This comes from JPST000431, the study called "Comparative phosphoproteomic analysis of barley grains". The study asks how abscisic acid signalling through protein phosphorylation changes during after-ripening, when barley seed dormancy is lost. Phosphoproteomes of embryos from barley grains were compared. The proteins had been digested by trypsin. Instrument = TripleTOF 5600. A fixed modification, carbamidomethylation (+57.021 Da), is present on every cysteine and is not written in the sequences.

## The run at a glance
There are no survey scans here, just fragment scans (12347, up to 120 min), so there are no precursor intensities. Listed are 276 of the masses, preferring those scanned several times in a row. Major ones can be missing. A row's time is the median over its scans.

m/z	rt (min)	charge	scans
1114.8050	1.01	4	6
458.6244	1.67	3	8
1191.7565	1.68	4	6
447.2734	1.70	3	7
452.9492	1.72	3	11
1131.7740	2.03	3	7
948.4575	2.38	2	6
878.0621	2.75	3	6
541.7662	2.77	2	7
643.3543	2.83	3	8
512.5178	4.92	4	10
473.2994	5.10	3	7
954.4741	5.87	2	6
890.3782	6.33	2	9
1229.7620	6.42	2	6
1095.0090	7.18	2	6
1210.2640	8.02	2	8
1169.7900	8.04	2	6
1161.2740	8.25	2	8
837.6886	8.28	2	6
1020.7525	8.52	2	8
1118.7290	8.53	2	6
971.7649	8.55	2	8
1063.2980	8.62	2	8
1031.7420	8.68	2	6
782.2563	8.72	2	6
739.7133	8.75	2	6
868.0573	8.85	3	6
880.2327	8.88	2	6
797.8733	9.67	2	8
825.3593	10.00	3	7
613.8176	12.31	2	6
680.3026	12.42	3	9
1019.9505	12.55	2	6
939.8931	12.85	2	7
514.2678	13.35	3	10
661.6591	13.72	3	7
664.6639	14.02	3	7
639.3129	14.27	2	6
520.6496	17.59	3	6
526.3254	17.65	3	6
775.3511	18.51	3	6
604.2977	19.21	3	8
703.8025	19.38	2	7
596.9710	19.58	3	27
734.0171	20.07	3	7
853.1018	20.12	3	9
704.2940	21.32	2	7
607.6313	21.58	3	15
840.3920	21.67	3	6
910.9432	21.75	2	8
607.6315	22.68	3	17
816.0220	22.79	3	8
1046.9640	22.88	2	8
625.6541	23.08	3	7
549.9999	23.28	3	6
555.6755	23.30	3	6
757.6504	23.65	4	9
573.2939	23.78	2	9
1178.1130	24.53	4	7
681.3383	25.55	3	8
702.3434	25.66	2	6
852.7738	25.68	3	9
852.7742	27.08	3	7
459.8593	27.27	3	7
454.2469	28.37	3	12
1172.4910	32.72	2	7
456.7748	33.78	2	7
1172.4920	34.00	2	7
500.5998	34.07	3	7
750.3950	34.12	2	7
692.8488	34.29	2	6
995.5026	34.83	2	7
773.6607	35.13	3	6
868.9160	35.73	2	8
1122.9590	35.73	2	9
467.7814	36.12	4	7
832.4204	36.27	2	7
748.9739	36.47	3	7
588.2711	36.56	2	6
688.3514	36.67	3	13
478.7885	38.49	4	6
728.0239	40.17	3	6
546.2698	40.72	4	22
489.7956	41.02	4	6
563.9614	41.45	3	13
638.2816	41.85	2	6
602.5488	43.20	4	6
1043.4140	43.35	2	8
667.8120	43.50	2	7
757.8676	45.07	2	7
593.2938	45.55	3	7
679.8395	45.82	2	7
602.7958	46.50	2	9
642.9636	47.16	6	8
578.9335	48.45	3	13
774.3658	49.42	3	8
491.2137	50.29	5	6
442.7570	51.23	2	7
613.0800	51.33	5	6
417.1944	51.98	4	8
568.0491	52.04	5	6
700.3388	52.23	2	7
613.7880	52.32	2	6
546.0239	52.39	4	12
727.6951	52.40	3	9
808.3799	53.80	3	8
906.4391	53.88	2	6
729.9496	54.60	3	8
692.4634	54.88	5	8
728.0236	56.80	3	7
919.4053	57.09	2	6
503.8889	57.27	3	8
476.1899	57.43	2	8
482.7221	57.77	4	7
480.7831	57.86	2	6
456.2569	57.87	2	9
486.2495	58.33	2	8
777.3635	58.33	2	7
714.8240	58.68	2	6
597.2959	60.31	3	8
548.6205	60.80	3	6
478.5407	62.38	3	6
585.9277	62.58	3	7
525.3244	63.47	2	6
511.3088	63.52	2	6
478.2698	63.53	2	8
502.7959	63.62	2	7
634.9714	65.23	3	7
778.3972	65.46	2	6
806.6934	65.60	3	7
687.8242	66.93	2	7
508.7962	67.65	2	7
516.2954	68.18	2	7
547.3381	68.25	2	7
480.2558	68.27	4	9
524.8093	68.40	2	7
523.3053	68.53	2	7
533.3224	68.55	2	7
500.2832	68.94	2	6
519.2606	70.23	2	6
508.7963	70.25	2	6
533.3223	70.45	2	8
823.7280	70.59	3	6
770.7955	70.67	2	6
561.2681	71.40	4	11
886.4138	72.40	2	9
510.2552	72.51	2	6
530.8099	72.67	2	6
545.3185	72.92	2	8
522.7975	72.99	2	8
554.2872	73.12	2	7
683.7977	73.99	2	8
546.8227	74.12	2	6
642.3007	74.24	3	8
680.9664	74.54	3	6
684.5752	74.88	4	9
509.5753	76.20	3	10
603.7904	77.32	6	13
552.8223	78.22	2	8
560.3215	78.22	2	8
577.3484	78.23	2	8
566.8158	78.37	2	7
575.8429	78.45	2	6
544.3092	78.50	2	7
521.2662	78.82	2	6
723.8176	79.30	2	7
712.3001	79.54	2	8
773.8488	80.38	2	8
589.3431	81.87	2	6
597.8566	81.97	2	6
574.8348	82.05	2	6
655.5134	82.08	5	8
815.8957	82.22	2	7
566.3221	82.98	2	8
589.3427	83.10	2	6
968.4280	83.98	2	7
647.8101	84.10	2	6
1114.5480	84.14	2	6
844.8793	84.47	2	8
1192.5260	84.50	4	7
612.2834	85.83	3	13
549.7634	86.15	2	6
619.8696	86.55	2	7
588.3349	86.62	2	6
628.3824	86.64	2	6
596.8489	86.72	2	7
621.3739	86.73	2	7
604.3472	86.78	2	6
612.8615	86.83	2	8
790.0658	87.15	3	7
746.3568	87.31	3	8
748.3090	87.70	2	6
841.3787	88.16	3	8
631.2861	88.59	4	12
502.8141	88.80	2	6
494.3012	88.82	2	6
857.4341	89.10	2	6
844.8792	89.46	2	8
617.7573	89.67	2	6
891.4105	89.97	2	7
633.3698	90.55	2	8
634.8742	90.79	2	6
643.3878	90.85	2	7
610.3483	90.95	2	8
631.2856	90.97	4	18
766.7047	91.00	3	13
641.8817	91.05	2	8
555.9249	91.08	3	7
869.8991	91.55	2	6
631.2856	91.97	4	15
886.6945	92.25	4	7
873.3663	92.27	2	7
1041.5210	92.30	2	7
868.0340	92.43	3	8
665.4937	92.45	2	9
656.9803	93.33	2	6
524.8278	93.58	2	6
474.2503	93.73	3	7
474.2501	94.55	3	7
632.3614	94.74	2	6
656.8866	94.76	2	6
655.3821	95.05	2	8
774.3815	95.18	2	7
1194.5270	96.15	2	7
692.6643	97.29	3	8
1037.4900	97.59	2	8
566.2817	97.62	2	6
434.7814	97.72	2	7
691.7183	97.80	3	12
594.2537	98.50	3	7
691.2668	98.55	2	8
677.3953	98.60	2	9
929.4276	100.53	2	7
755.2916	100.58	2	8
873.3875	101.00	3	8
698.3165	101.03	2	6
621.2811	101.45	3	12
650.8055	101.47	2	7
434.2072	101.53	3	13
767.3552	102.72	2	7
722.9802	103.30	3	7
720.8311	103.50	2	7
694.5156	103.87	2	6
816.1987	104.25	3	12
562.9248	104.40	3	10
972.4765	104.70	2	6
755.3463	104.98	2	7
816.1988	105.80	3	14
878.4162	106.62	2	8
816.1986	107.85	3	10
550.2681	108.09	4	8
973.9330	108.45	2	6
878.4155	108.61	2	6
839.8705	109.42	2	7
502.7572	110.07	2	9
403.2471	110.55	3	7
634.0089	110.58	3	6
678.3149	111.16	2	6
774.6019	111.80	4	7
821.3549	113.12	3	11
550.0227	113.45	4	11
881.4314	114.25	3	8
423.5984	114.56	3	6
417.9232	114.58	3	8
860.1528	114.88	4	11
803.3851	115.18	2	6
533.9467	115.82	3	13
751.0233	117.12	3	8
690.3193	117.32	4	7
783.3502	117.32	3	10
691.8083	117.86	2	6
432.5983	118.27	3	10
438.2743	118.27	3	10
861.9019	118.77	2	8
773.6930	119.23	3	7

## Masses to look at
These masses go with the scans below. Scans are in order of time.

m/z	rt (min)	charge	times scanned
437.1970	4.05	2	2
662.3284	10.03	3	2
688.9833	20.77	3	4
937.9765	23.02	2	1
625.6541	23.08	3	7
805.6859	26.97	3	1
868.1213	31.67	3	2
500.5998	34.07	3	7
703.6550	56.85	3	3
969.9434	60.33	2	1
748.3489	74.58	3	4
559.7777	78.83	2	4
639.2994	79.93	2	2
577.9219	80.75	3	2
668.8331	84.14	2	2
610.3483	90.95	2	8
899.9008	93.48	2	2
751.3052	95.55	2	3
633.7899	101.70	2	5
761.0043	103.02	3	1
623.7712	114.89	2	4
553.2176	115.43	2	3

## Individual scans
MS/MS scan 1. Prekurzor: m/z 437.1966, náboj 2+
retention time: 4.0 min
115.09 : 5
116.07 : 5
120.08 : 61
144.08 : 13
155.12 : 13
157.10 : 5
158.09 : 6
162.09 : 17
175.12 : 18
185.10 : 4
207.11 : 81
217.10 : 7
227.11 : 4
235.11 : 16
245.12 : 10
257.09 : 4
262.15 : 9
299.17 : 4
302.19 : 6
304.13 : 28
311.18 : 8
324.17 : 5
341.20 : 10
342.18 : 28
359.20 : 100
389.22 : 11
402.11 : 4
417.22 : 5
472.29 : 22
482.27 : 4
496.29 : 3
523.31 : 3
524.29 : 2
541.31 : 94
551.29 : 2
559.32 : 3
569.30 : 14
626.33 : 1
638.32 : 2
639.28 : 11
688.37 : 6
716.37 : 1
Proposed peptides:
* SFS[+79.9663]IPSR (secure)
Peak labels: 120.08 (Imm-F) | 158.09 (y1-NH3) | 175.12 (y1) | 207.11 (a2) | 217.10 (b2-H2O) | 235.11 (b2) | 245.12 (y2-NH3) | 262.15 (y2) | 304.13 (b3-H3PO4) | 341.20 (y3-H2O) | 342.18 (y3-NH3) | 359.20 (y3) | 402.11 (b3) | 417.22 (b4-H3PO4) | 472.29 (y4) | 541.31 (y5-H3PO4) | 639.28 (y5) | 688.37 (y6-H3PO4)

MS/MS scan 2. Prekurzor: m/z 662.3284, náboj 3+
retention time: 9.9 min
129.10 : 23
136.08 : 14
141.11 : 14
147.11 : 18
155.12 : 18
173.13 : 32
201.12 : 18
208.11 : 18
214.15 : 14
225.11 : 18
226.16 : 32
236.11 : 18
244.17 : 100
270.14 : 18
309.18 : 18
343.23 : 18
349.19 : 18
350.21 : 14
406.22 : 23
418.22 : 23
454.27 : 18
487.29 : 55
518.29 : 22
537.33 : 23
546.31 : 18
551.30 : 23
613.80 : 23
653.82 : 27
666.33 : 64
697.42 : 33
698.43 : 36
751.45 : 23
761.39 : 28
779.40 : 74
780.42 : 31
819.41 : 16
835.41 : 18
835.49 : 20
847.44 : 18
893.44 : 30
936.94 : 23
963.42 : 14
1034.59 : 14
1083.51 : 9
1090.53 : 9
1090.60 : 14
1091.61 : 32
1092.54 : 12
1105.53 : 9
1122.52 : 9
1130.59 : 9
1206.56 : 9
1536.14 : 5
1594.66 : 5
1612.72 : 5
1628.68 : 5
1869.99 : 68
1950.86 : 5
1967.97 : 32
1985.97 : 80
Proposed peptides:
* LSSSPHGIPTGSS[+79.9663]PIGSVPK (uncertain)
* LSSSPHGIPTGS[+79.9663]SPIGSVPK (outside chance)
* LSSSPHGIPT[+79.9663]GSSPIGSVPK (outside chance)
The fragments leave the site open.
Peak labels under the best match: 129.10 (y1-H2O) | 147.11 (y1) | 201.12 (b2) | 244.17 (y2) | 270.14 (b3-H2O) | 343.23 (y3) | 487.29 (y5) | 666.33 (b7) | 697.42 (y7) | 761.39 (b8-H2O) | 779.40 (b8) | 1206.56 (y12)

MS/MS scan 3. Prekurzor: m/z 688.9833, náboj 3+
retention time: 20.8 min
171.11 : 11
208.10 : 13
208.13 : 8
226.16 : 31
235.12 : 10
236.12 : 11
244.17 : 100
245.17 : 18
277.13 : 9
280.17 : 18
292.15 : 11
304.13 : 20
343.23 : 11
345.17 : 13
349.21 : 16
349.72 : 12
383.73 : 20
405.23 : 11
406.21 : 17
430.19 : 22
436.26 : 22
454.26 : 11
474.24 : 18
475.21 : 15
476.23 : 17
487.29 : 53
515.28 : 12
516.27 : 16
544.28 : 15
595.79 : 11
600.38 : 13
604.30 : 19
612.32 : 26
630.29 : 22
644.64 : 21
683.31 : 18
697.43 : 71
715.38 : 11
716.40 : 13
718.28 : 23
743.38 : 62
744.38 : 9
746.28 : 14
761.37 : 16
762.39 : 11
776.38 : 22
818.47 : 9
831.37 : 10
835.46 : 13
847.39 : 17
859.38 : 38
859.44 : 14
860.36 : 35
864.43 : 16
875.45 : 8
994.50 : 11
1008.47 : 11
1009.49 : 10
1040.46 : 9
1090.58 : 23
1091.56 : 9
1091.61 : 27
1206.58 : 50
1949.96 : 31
Proposed peptides:
* LSSS[+79.9663]PHGIPTGSS[+79.9663]PIGSVPK (uncertain)
* LS[+79.9663]SSPHGIPTGSS[+79.9663]PIGSVPK (outside chance)
* LSS[+79.9663]SPHGIPTGSS[+79.9663]PIGSVPK (outside chance)
The fragments leave the site open.
Peak labels under the best match: 226.16 (y2-H2O) | 244.17 (y2) | 343.23 (y3) | 383.73 (y8-H3PO4^2) | 405.23 (PHGI internal) | 430.19 (b8^2) | 476.23 (y9^2) | 487.29 (y5) | 600.38 (y6) | 683.31 (p-NH3^3) | 697.43 (y7) | 746.28 (b7) | 847.39 (y8-NH3) | 859.38 (b8) | 864.43 (y8) | 1008.47 (y10) | 1206.58 (y12)

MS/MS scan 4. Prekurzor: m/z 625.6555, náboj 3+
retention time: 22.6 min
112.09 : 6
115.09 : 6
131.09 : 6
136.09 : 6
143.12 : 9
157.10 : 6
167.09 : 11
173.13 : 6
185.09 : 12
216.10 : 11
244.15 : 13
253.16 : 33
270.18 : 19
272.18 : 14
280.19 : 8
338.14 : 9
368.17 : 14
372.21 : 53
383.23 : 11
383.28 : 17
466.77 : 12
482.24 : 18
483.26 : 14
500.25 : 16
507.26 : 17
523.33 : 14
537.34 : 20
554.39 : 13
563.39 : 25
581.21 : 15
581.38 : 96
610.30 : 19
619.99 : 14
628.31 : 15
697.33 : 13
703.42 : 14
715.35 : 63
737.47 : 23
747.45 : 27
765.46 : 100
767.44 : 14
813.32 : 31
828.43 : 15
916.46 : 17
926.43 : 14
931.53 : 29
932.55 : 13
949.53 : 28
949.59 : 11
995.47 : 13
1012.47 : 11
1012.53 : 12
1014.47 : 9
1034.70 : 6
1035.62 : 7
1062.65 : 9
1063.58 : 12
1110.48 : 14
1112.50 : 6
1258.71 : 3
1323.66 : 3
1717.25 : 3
Proposed peptides:
* LRLPTPSPSLSQQQS[+79.9663]R (secure)
Peak labels: 216.10 (SQ internal) | 253.16 (b2-NH3) | 372.21 (y3-H3PO4) | 383.23 (b7^2) | 383.28 (b3) | 500.25 (y4-H3PO4) | 581.21 (y4-NH3) | 581.38 (b5) | 619.99 (p-NH3^3) | 628.31 (y5-H3PO4) | 715.35 (y6-H3PO4) | 747.45 (b7-H2O) | 765.46 (b7) | 813.32 (y6) | 828.43 (y7-H3PO4) | 926.43 (y7) | 931.53 (b9-H2O) | 949.53 (b9) | 1012.53 (y9-H3PO4) | 1110.48 (y9)

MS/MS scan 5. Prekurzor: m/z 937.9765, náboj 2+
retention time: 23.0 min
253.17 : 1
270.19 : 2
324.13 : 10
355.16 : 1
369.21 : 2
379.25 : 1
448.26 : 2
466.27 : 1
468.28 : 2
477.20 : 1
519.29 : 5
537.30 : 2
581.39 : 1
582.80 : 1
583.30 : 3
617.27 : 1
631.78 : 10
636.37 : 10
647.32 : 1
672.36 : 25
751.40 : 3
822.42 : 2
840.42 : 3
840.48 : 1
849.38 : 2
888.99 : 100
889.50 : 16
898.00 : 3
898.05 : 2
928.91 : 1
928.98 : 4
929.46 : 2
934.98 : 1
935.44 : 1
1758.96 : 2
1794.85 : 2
Proposed peptides:
* LRLPTPS[+79.9663]PSLSQQQSR (outside chance)
* LRLPTPSPS[+79.9663]LSQQQSR (outside chance)
* LRLPTPSPSLS[+79.9663]QQQSR (outside chance)
* LRLPTPSPSLSQQQS[+79.9663]R (outside chance)
The fragments leave the site open.
Peak labels under the best match: 253.17 (b2-NH3) | 466.27 (b9-H3PO4^2) | 581.39 (b5) | 888.99 (p-H3PO4^2) | 928.98 (p-H2O^2) | 929.46 (p-NH3^2)

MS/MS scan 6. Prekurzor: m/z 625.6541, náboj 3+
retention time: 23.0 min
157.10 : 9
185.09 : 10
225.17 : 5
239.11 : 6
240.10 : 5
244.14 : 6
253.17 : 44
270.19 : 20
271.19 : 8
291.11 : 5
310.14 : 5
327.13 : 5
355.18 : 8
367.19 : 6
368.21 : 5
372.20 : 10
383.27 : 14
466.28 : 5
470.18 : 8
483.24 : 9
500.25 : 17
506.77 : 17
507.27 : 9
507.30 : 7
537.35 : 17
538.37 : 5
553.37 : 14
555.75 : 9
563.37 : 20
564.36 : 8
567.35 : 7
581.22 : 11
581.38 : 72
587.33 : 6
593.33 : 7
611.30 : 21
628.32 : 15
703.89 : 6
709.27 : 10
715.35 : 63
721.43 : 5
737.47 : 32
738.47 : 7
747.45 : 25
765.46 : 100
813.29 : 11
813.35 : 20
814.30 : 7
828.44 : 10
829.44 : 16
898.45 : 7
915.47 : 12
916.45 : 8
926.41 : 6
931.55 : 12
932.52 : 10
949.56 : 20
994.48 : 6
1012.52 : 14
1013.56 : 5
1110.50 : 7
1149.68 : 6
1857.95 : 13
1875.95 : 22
The same precursor as scan 4 and at about the same time. Shared peaks include that scan's b3, b5, b7, y7 and y9.
Proposed peptides:
* LRLPTPSPSLSQQQS[+79.9663]R (secure)
Peak labels: 244.14 (y2-H3PO4) | 253.17 (b2-NH3) | 270.19 (b2) | 291.11 (y4-NH3^2) | 372.20 (y3-H3PO4) | 383.27 (b3) | 466.28 (b9-H2O^2) | 470.18 (y3) | 500.25 (y4-H3PO4) | 506.77 (y9-H3PO4^2) | 555.75 (y9^2) | 563.37 (b5-H2O) | 564.36 (b5-NH3) | 581.38 (b5) | 628.32 (y5-H3PO4) | 709.27 (y5-NH3) | 715.35 (y6-H3PO4) | 737.47 (a7) | 747.45 (b7-H2O) | 765.46 (b7) | 828.44 (y7-H3PO4) | 915.47 (y8-H3PO4) | 926.41 (y7) | 931.55 (b9-H2O) | 932.52 (b9-NH3) | 949.56 (b9) | 1012.52 (y9-H3PO4) | 1110.50 (y9) | 1149.68 (b11)

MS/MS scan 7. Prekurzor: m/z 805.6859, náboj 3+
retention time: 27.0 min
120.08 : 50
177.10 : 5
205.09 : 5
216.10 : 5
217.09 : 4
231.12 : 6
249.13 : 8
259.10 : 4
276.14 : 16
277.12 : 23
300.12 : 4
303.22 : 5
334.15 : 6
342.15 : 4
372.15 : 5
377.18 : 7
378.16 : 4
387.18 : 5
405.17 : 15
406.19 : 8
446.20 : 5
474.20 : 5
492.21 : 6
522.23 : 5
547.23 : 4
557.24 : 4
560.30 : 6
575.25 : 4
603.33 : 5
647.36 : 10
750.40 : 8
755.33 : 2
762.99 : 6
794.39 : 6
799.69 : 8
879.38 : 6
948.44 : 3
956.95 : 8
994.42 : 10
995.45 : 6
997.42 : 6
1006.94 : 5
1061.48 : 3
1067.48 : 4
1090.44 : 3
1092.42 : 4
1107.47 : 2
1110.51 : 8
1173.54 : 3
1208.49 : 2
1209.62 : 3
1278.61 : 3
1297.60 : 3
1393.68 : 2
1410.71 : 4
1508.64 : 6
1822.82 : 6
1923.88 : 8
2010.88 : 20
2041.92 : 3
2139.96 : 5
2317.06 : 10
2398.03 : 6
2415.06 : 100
Proposed peptides:
* AGFESTNSLNSVDNSFSSTS[+79.9663]RK (outside chance)
* AGFESTNSLNSVDNSFSS[+79.9663]TSRK (outside chance)
* AGFESTNSLNSVDNSFS[+79.9663]STSRK (outside chance)
* AGFESTNSLNSVDNS[+79.9663]FSSTSRK (outside chance)
The fragments leave the site open.
Peak labels under the best match: 120.08 (Imm-F) | 276.14 (b3) | 277.12 (y4-H2O^2) | 377.18 (a4) | 405.17 (b4) | 474.20 (b5-H2O) | 492.21 (b5) | 547.23 (y9^2) | 575.25 (b6-H2O) | 799.69 (p-H2O^3) | 956.95 (y18-H3PO4^2) | 997.42 (y18-NH3^2) | 1110.51 (y10-H3PO4) | 1208.49 (y10) | 1508.64 (y13) | 1822.82 (y16) | 1923.88 (y17) | 2010.88 (y18) | 2041.92 (y19-H3PO4) | 2139.96 (y19) | 2415.06 (p)

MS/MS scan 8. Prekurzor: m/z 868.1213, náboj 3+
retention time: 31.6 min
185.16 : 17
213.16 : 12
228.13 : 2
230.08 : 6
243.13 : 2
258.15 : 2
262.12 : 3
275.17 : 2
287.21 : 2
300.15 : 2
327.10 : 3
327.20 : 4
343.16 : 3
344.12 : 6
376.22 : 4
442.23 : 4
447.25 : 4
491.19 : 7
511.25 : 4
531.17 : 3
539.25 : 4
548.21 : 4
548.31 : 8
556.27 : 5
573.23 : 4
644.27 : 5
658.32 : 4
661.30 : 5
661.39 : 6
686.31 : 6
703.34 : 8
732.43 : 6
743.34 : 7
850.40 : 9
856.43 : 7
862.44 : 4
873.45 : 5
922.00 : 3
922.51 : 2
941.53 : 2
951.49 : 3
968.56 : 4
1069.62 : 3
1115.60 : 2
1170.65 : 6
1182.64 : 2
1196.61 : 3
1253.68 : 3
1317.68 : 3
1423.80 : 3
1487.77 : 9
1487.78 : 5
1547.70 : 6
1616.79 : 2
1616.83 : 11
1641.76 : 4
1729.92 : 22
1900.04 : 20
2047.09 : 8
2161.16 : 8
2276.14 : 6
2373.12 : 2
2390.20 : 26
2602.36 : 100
Proposed peptides:
* VINDNFGIIEGLM[+15.9949]TTVHAITATQK (secure)
Peak labels: 185.16 (a2) | 213.16 (b2) | 228.13 (IN internal) | 230.08 (ND internal) | 243.13 (IE internal) | 258.15 (y2-NH3) | 262.12 (NF internal) | 275.17 (y2) | 327.20 (b3) | 343.16 (IND internal) | 344.12 (NDN internal) | 376.22 (y3) | 442.23 (b4) | 447.25 (y4) | 491.19 (NDNF internal) | 539.25 (b5-NH3) | 548.31 (y5) | 556.27 (b5) | 661.39 (y6) | 686.31 (b6-NH3) | 703.34 (b6) | 732.43 (y7) | 743.34 (b7-NH3) | 856.43 (b8-NH3) | 862.44 (p-NH3^3) | 873.45 (b8) | 922.00 (y17^2) | 968.56 (y9) | 1069.62 (y10) | 1170.65 (y11) | 1253.68 (y12-CH4SO) | 1317.68 (y12) | 1423.80 (y14-CH4SO) | 1487.78 (y14) | 1616.79 (b15-H2O) | 1616.83 (y15) | 1729.92 (y16) | 1900.04 (y18) | 2047.09 (y19) | 2161.16 (y20) | 2276.14 (y21) | 2390.20 (y22) | 2602.36 (p)

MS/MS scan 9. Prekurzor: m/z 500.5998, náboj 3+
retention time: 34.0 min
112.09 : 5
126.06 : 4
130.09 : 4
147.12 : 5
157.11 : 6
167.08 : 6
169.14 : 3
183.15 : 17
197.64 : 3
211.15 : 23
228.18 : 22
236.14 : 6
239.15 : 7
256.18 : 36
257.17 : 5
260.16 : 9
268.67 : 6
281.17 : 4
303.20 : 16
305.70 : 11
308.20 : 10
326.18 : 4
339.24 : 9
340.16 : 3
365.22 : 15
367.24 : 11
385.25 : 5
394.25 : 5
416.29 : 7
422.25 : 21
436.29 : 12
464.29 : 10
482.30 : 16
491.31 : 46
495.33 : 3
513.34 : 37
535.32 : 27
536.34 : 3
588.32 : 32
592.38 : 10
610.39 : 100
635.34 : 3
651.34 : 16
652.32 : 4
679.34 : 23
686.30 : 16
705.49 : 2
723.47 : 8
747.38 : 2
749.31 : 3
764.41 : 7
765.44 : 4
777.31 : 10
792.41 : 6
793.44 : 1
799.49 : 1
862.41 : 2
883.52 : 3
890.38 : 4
Proposed peptides:
* RVPS[+79.9663]PCLPPIGVK (secure)
Peak labels: 112.09 (Imm-R-NH3) | 130.09 (y1-NH3) | 228.18 (a2) | 239.15 (b2-NH3) | 256.18 (b2) | 257.17 (y5^2) | 260.16 (b5-H3PO4^2) | 303.20 (y3) | 305.70 (y6^2) | 365.22 (PPIG internal) | 367.24 (PIGV internal) | 416.29 (y4) | 422.25 (b4-H3PO4) | 464.29 (PPIGV internal) | 513.34 (y5) | 610.39 (y6) | 679.34 (b6-H3PO4) | 723.47 (y7) | 777.31 (b6) | 792.41 (b7-H3PO4) | 883.52 (y8) | 890.38 (b7)

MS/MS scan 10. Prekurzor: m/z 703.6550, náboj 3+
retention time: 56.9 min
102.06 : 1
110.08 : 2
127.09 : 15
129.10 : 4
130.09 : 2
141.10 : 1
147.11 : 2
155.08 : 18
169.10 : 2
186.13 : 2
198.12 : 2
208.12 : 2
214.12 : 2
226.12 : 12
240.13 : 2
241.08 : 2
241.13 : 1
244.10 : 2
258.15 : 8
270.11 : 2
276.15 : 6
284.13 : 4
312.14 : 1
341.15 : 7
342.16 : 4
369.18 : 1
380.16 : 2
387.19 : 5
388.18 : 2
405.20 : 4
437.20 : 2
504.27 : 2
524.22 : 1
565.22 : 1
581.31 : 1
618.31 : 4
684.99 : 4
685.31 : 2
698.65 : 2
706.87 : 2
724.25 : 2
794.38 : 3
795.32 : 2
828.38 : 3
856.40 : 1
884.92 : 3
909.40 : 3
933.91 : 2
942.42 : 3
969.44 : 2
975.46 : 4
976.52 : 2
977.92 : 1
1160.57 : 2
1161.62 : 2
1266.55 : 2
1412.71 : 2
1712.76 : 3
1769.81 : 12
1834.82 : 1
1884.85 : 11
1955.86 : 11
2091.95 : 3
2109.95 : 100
Proposed peptides:
* GPADGGNEGGHGKEEVNVEEK (secure)
Peak labels: 127.09 (a2) | 130.09 (y1-NH3) | 147.11 (y1) | 155.08 (b2) | 198.12 (a3) | 226.12 (b3) | 258.15 (y2-H2O) | 276.15 (y2) | 341.15 (b4) | 380.16 (b5-H2O) | 387.19 (y3-H2O) | 405.20 (y3) | 504.27 (y4) | 618.31 (y5) | 856.40 (y16^2) | 884.92 (y17^2) | 933.91 (y18-NH3^2) | 942.42 (y18^2) | 969.44 (y19-NH3^2) | 975.46 (y8) | 977.92 (y19^2) | 1160.57 (y10)

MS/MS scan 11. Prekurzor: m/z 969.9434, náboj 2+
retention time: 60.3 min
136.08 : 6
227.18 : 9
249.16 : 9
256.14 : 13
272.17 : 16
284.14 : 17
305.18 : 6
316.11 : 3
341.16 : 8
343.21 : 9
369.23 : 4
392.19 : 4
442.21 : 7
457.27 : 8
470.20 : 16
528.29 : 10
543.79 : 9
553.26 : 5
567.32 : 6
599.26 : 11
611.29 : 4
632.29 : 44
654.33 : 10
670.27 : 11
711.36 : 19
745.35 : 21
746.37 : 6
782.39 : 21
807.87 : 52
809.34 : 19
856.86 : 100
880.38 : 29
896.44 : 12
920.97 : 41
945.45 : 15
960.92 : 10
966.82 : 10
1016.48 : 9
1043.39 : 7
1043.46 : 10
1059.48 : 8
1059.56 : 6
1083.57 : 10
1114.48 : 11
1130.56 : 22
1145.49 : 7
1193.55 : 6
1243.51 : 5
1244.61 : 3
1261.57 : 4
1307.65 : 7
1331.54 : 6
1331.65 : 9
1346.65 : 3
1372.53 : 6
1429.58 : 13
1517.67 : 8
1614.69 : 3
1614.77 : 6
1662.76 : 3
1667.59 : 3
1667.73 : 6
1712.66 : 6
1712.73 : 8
Proposed peptides:
* ILPWGEEAYAGGS[+79.9663]ANAPR (secure)
Peak labels: 136.08 (Imm-Y) | 227.18 (b2) | 272.17 (y2) | 284.14 (PW internal) | 316.11 (GEE internal) | 341.16 (PWG internal) | 343.21 (y3) | 528.29 (y5) | 654.33 (y7-H3PO4) | 711.36 (y8-H3PO4) | 782.39 (y9-H3PO4) | 807.87 (y16-H3PO4^2) | 809.34 (y8) | 856.86 (y16^2) | 880.38 (y9) | 896.44 (b8) | 920.97 (p-H3PO4^2) | 945.45 (y10-H3PO4) | 960.92 (p-H2O^2) | 1016.48 (y11-H3PO4) | 1043.46 (y10) | 1114.48 (y11) | 1130.56 (b10) | 1243.51 (y12) | 1244.61 (b12) | 1372.53 (y13) | 1429.58 (y14) | 1517.67 (y15-H3PO4) | 1614.77 (y16-H3PO4) | 1667.73 (b16) | 1712.73 (y16)

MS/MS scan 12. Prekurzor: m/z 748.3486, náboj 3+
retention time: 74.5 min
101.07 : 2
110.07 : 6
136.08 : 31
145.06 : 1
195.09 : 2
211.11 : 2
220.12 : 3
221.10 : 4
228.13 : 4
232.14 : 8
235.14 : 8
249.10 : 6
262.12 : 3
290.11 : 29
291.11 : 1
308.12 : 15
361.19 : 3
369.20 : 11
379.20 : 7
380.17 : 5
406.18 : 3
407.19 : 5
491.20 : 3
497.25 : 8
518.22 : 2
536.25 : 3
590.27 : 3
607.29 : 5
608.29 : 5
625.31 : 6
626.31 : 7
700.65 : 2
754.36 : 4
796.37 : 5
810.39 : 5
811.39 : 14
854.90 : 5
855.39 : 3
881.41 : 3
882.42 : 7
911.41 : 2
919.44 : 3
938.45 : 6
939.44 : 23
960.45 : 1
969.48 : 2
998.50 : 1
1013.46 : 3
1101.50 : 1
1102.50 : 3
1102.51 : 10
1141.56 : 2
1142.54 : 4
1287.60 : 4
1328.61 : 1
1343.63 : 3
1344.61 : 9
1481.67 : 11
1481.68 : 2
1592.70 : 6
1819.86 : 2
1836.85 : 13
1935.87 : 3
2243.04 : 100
Proposed peptides:
* GSYVQVQHGGQYGAGQ[+0.9840]QQHGR (favoured)
* GSYVQVQHGGQYGAGQQ[+0.9840]QHGR (outside chance)
The fragments leave the site open.
Peak labels under the best match: 110.07 (Imm-H) | 136.08 (Imm-Y) | 145.06 (b2) | 195.09 (HG internal) | 232.14 (y2) | 290.11 (b3-H2O) | 308.12 (b3) | 369.20 (y3) | 379.20 (a4) | 380.17 (QHGG internal) | 407.19 (b4) | 497.25 (y4) | 518.22 (b5-NH3) | 608.29 (y5-NH3) | 625.31 (y5) | 754.36 (y6) | 811.39 (y7) | 854.90 (y16^2) | 881.41 (b8-H2O) | 882.42 (y8) | 938.45 (b9-H2O) | 939.44 (y9) | 1013.46 (b10) | 1102.50 (y10) | 1287.60 (y12) | 1343.63 (b13-H2O) | 1344.61 (y13) | 1481.67 (y14) | 1592.70 (y15-NH3) | 1836.85 (y17) | 2243.04 (p)

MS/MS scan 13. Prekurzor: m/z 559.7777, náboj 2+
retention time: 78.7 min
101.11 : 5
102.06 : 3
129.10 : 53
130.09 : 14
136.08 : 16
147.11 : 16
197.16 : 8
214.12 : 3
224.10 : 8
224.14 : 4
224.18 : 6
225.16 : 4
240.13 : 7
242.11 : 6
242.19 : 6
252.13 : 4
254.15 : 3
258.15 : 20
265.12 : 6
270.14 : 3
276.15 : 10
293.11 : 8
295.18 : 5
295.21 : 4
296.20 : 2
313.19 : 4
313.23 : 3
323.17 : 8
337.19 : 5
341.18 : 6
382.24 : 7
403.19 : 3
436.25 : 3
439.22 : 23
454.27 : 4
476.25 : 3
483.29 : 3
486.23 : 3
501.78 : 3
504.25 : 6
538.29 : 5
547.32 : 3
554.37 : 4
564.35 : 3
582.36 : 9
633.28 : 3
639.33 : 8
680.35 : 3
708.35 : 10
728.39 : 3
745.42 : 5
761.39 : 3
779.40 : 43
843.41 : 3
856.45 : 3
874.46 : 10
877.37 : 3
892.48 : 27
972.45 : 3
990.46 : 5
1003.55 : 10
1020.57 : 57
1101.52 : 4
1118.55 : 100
Proposed peptides:
* KLAS[+79.9663]TVYEK (secure)
Peak labels: 101.11 (a1) | 102.06 (Imm-E) | 129.10 (y1-H2O) | 130.09 (y1-NH3) | 136.08 (Imm-Y) | 147.11 (y1) | 224.18 (b2-H2O) | 225.16 (b2-NH3) | 242.19 (b2) | 258.15 (y2-H2O) | 276.15 (y2) | 295.21 (b3-H2O) | 296.20 (b3-NH3) | 313.23 (b3) | 382.24 (b4-H3PO4) | 439.22 (y3) | 483.29 (b5-H3PO4) | 538.29 (y4) | 582.36 (b6-H3PO4) | 639.33 (y5) | 680.35 (b6) | 708.35 (y6-H3PO4) | 745.42 (b7-H3PO4) | 779.40 (y7-H3PO4) | 843.41 (b7) | 874.46 (b8-H3PO4) | 877.37 (y7) | 892.48 (y8-H3PO4) | 972.45 (b8) | 990.46 (y8) | 1118.55 (p)

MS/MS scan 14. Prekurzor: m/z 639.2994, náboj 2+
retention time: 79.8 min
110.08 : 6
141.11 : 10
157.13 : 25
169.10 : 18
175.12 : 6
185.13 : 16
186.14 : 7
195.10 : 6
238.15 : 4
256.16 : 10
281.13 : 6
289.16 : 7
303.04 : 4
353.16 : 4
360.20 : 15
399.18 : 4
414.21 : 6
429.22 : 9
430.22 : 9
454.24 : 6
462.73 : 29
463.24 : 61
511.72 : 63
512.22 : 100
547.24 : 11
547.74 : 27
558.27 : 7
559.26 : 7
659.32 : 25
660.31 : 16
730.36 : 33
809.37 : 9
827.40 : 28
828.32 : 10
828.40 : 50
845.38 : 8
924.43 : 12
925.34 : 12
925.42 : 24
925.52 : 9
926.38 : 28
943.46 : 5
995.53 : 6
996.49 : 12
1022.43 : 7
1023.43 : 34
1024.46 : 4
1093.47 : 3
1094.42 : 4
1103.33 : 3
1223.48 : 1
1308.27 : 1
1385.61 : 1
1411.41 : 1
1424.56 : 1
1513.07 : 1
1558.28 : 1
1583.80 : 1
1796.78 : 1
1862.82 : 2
Proposed peptides:
* AIAPPATES[+79.9663]AGGR (probable)
* AIAPPAT[+79.9663]ESAGGR (outside chance)
The fragments leave the site open.
Peak labels under the best match: 157.13 (a2) | 175.12 (y1) | 185.13 (b2) | 238.15 (b3-H2O) | 256.16 (b3) | 289.16 (y3) | 360.20 (y4) | 429.22 (y5-H3PO4) | 462.73 (y10-H3PO4^2) | 511.72 (y10^2) | 547.24 (y11^2) | 659.32 (y7-H3PO4) | 730.36 (y8-H3PO4) | 827.40 (y9-H3PO4) | 828.32 (y8) | 1022.43 (y10) | 1093.47 (y11)

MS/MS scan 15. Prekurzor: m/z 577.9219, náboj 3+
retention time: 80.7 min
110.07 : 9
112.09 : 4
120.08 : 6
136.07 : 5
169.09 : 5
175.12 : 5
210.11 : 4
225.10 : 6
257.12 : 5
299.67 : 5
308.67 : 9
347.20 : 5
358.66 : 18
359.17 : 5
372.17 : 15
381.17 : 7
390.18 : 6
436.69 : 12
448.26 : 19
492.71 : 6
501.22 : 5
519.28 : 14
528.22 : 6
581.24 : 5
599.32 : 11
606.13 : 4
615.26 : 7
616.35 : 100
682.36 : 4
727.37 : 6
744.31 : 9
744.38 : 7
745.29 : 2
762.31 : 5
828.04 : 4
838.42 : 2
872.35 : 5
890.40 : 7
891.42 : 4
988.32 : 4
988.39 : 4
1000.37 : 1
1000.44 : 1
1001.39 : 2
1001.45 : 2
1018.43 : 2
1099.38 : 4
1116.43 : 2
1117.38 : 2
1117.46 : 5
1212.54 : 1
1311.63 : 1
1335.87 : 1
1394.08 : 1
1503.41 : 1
Proposed peptides:
* YAHSS[+79.9663]SFQQPATATR (uncertain)
* YAHSSS[+79.9663]FQQPATATR (outside chance)
* YAHS[+79.9663]SSFQQPATATR (outside chance)
The fragments leave the site open.
Peak labels under the best match: 110.07 (Imm-H) | 120.08 (Imm-F) | 136.07 (Imm-Y) | 175.12 (y1) | 225.10 (HS internal) | 299.67 (y6-H2O^2) | 308.67 (y6^2) | 347.20 (y3) | 372.17 (b3) | 448.26 (y4) | 519.28 (y5) | 528.22 (b5-H3PO4) | 599.32 (y6-NH3) | 615.26 (b6-H3PO4) | 616.35 (y6) | 727.37 (y7-NH3) | 762.31 (b7-H3PO4) | 890.40 (b8-H3PO4) | 1018.43 (b9-H3PO4) | 1099.38 (b9-NH3) | 1116.43 (b9)

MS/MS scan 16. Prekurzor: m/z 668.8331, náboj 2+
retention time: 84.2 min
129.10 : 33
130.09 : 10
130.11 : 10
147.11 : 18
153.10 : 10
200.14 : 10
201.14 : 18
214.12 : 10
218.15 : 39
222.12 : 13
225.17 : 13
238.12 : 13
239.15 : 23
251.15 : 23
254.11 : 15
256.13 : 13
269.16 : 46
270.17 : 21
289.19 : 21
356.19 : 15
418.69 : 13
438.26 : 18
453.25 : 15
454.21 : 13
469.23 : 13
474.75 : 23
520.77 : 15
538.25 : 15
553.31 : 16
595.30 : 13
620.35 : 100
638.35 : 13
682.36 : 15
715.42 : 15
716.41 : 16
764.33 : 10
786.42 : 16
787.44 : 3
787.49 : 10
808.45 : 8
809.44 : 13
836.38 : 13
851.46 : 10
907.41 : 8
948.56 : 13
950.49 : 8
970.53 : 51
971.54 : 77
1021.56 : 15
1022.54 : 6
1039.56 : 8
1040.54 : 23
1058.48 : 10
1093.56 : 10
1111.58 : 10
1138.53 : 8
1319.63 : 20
Proposed peptides:
* KAS[+79.9663]PSAAAAAAAAAK (secure)
Peak labels: 130.09 (y1-NH3) | 147.11 (y1) | 200.14 (b2) | 214.12 (AAA internal) | 218.15 (y2) | 256.13 (PSA internal) | 269.16 (b3-H3PO4) | 289.19 (y3) | 453.25 (b5-H3PO4) | 715.42 (y9) | 764.33 (b8) | 808.45 (b10-H3PO4) | 950.49 (b12-H3PO4) | 970.53 (y12) | 1021.56 (b13-H3PO4) | 1039.56 (y13-H3PO4)

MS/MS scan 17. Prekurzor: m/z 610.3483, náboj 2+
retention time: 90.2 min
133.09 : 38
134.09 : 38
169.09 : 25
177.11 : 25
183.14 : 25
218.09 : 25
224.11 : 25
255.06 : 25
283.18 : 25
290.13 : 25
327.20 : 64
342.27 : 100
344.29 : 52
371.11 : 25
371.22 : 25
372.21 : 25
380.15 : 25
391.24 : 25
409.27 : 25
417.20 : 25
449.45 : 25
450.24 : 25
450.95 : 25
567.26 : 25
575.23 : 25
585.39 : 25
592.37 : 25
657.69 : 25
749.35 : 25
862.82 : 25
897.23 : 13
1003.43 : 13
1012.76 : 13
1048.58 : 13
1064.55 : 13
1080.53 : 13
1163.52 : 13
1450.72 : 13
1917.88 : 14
Proposed peptides: unidentified

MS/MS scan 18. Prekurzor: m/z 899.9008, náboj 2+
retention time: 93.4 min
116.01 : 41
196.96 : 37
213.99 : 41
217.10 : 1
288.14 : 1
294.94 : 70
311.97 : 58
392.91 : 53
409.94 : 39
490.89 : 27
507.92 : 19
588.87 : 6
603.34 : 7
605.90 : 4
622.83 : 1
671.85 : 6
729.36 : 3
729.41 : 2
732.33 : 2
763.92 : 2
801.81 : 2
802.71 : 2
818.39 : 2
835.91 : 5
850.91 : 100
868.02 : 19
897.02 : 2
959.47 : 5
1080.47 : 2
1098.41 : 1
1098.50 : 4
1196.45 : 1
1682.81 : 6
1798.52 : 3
Proposed peptides: no reliable match

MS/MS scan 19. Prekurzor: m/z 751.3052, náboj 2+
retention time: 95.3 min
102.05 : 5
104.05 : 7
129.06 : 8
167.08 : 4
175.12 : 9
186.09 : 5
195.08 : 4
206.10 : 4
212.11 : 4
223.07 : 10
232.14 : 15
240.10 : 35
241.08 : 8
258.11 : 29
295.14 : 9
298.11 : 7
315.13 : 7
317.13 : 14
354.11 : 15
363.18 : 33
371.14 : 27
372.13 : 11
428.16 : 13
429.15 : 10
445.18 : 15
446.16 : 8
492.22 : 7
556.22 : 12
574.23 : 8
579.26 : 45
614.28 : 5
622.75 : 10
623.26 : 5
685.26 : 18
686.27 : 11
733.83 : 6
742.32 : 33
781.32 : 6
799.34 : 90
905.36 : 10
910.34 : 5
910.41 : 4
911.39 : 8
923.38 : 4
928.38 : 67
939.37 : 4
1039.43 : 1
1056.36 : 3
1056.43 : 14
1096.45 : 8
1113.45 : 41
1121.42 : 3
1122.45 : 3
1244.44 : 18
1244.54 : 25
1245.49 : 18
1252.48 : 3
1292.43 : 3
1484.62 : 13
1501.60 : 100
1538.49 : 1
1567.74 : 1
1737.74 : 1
Proposed peptides:
* EQMGQEGYSEMGR (secure)
Peak labels: 102.05 (a1) | 104.05 (Imm-M) | 175.12 (y1) | 186.09 (GQ internal) | 232.14 (y2) | 240.10 (b2-H2O) | 241.08 (b2-NH3) | 258.11 (b2) | 317.13 (QMG internal) | 363.18 (y3) | 371.14 (b3-H2O) | 428.16 (b4-H2O) | 445.18 (QMGQ internal) | 446.16 (b4) | 492.22 (y4) | 556.22 (b5-H2O) | 574.23 (b5) | 579.26 (y5) | 622.75 (y11^2) | 685.26 (b6-H2O) | 742.32 (y6) | 781.32 (y7-H2O) | 799.34 (y7) | 905.36 (b8-H2O) | 928.38 (y8) | 1039.43 (y9-NH3) | 1056.43 (y9) | 1096.45 (y10-NH3) | 1113.45 (y10) | 1121.42 (b10-H2O) | 1252.48 (b11-H2O) | 1501.60 (p)

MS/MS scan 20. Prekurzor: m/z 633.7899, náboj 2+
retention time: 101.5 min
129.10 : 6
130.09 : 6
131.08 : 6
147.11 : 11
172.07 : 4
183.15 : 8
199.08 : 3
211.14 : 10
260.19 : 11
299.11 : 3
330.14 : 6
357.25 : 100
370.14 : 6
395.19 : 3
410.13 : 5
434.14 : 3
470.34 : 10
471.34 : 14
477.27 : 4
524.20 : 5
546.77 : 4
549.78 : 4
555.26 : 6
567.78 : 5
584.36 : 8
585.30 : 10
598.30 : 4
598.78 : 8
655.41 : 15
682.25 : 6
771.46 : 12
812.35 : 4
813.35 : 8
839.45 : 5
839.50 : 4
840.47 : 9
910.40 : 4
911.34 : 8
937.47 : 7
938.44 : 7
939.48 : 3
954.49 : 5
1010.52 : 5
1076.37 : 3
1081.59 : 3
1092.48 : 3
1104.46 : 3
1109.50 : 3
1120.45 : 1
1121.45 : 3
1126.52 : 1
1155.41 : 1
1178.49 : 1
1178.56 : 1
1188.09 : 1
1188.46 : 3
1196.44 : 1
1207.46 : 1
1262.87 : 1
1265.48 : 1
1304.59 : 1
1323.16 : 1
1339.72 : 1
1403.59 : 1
Proposed peptides:
* ASGNS[+79.9663]DANLPLK (secure)
Peak labels: 130.09 (y1-NH3) | 131.08 (a2) | 147.11 (y1) | 183.15 (LP-CO internal) | 211.14 (LP internal) | 260.19 (y2) | 330.14 (b4) | 357.25 (y3) | 470.34 (y4) | 655.41 (y6) | 812.35 (b9-H3PO4) | 839.45 (y8-H3PO4) | 1010.52 (y10-H3PO4) | 1120.45 (b11) | 1178.49 (y11-NH3)

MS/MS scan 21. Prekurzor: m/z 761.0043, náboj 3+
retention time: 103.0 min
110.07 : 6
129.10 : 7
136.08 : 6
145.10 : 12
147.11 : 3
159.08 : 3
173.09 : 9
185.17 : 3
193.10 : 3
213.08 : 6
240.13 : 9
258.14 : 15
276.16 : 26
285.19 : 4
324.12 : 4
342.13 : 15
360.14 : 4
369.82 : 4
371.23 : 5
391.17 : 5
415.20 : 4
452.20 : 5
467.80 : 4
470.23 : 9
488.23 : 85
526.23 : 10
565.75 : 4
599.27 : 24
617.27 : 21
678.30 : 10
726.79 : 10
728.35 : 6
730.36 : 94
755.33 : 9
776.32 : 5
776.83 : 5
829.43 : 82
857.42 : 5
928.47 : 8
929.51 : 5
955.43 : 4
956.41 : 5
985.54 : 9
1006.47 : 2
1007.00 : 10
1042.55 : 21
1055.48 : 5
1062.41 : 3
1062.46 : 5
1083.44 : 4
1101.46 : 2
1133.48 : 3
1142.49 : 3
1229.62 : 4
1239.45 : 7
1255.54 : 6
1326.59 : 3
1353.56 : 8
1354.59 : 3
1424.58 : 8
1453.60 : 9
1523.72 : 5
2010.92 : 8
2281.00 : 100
Proposed peptides:
* ATGS[+79.9663]GNERAEGEGGVVIEPDEK (probable)
Peak labels: 129.10 (y1-H2O) | 145.10 (a2) | 147.11 (y1) | 159.08 (TG internal) | 173.09 (b2) | 213.08 (PD internal) | 258.14 (y2-H2O) | 276.16 (y2) | 342.13 (EPD internal) | 470.23 (y4-H2O) | 488.23 (y4) | 599.27 (y5-H2O) | 617.27 (y5) | 726.79 (b15^2) | 728.35 (p-H3PO4^3) | 730.36 (y6) | 755.33 (p-NH3^3) | 776.32 (b16^2) | 829.43 (y7) | 857.42 (y16^2) | 955.43 (b10-H3PO4) | 1042.55 (y10) | 1239.45 (b12) | 1255.54 (b14-H3PO4) | 1354.59 (b15-H3PO4) | 2010.92 (y20-H3PO4) | 2281.00 (p)

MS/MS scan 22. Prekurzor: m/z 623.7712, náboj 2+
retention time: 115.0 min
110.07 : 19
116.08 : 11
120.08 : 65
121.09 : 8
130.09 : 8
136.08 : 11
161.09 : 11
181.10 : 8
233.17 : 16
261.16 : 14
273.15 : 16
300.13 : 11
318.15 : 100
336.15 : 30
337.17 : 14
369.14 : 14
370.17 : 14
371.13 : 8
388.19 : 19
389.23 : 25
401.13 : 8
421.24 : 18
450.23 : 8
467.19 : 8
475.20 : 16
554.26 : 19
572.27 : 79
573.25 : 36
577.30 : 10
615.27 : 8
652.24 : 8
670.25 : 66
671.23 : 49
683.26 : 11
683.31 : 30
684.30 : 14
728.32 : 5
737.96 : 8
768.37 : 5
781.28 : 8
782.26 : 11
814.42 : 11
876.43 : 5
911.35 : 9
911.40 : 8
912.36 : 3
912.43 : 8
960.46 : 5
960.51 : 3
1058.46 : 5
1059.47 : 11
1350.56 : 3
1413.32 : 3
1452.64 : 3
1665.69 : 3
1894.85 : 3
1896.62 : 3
Proposed peptides:
* TSFLQPSDS[+79.9663]GK (secure)
Peak labels: 120.08 (Imm-F) | 121.09 (Imm-F 13C) | 161.09 (a2) | 273.15 (y3-H3PO4) | 318.15 (b3-H2O) | 336.15 (b3) | 371.13 (y3) | 388.19 (y4-H3PO4) | 572.27 (y6-H3PO4) | 573.25 (y10^2) | 577.30 (b5) | 615.27 (p-NH3^2) | 652.24 (y6-H2O) | 670.25 (y6) | 781.28 (y7-NH3) | 876.43 (b8) | 911.40 (y8) | 960.46 (y9-H3PO4) | 1058.46 (y9)

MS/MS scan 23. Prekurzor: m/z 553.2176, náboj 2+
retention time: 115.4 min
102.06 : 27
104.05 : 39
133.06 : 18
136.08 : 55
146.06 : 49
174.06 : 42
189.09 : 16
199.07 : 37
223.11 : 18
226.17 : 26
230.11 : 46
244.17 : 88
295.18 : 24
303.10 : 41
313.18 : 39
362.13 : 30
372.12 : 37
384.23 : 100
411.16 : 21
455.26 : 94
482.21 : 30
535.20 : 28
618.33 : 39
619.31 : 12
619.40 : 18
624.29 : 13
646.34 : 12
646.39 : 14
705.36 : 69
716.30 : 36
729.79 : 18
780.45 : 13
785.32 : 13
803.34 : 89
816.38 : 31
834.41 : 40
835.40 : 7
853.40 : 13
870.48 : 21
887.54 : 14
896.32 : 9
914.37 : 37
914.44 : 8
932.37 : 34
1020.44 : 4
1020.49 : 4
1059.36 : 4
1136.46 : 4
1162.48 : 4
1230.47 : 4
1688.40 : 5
Proposed peptides:
* [+42.0106]-MESYAAS[+79.9663]PK (secure)
Peak labels: 104.05 (Imm-M) | 136.08 (Imm-Y) | 146.06 (a1) | 174.06 (b1) | 244.17 (y2) | 303.10 (b2) | 313.18 (y3-H3PO4) | 362.13 (a3) | 372.12 (b3-H2O) | 384.23 (y4-H3PO4) | 411.16 (y3) | 455.26 (y5-H3PO4) | 482.21 (y4) | 618.33 (y6-H3PO4) | 705.36 (y7-H3PO4) | 716.30 (y6) | 785.32 (y7-H2O) | 803.34 (y7) | 834.41 (y8-H3PO4) | 914.37 (y8-H2O) | 932.37 (y8)

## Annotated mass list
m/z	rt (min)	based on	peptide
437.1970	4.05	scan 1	SFS[+79.9663]IPSR
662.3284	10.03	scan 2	LSSSPHGIPTGSS[+79.9663]PIGSVPK (site uncertain)
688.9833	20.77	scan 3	LSSS[+79.9663]PHGIPTGSS[+79.9663]PIGSVPK (site uncertain)
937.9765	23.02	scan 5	LRLPTPS[+79.9663]PSLSQQQSR (only a guess)
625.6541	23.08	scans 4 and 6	LRLPTPSPSLSQQQS[+79.9663]R
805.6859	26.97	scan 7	AGFESTNSLNSVDNSFSSTS[+79.9663]RK (only a guess)
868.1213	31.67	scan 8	VINDNFGIIEGLM[+15.9949]TTVHAITATQK
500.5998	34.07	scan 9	RVPS[+79.9663]PCLPPIGVK
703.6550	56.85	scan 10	GPADGGNEGGHGKEEVNVEEK
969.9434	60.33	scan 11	ILPWGEEAYAGGS[+79.9663]ANAPR
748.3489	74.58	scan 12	GSYVQVQHGGQYGAGQ[+0.9840]QQHGR (site uncertain)
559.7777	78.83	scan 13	KLAS[+79.9663]TVYEK
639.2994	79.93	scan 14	AIAPPATES[+79.9663]AGGR (site uncertain)
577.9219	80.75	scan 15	YAHSS[+79.9663]SFQQPATATR (site uncertain)
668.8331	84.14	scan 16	KAS[+79.9663]PSAAAAAAAAAK
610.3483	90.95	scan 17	unknown
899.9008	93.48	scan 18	unknown
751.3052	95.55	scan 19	EQMGQEGYSEMGR
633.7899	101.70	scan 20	ASGNS[+79.9663]DANLPLK
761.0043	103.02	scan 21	ATGS[+79.9663]GNERAEGEGGVVIEPDEK
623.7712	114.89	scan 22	TSFLQPSDS[+79.9663]GK
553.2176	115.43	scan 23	[+42.0106]-MESYAAS[+79.9663]PK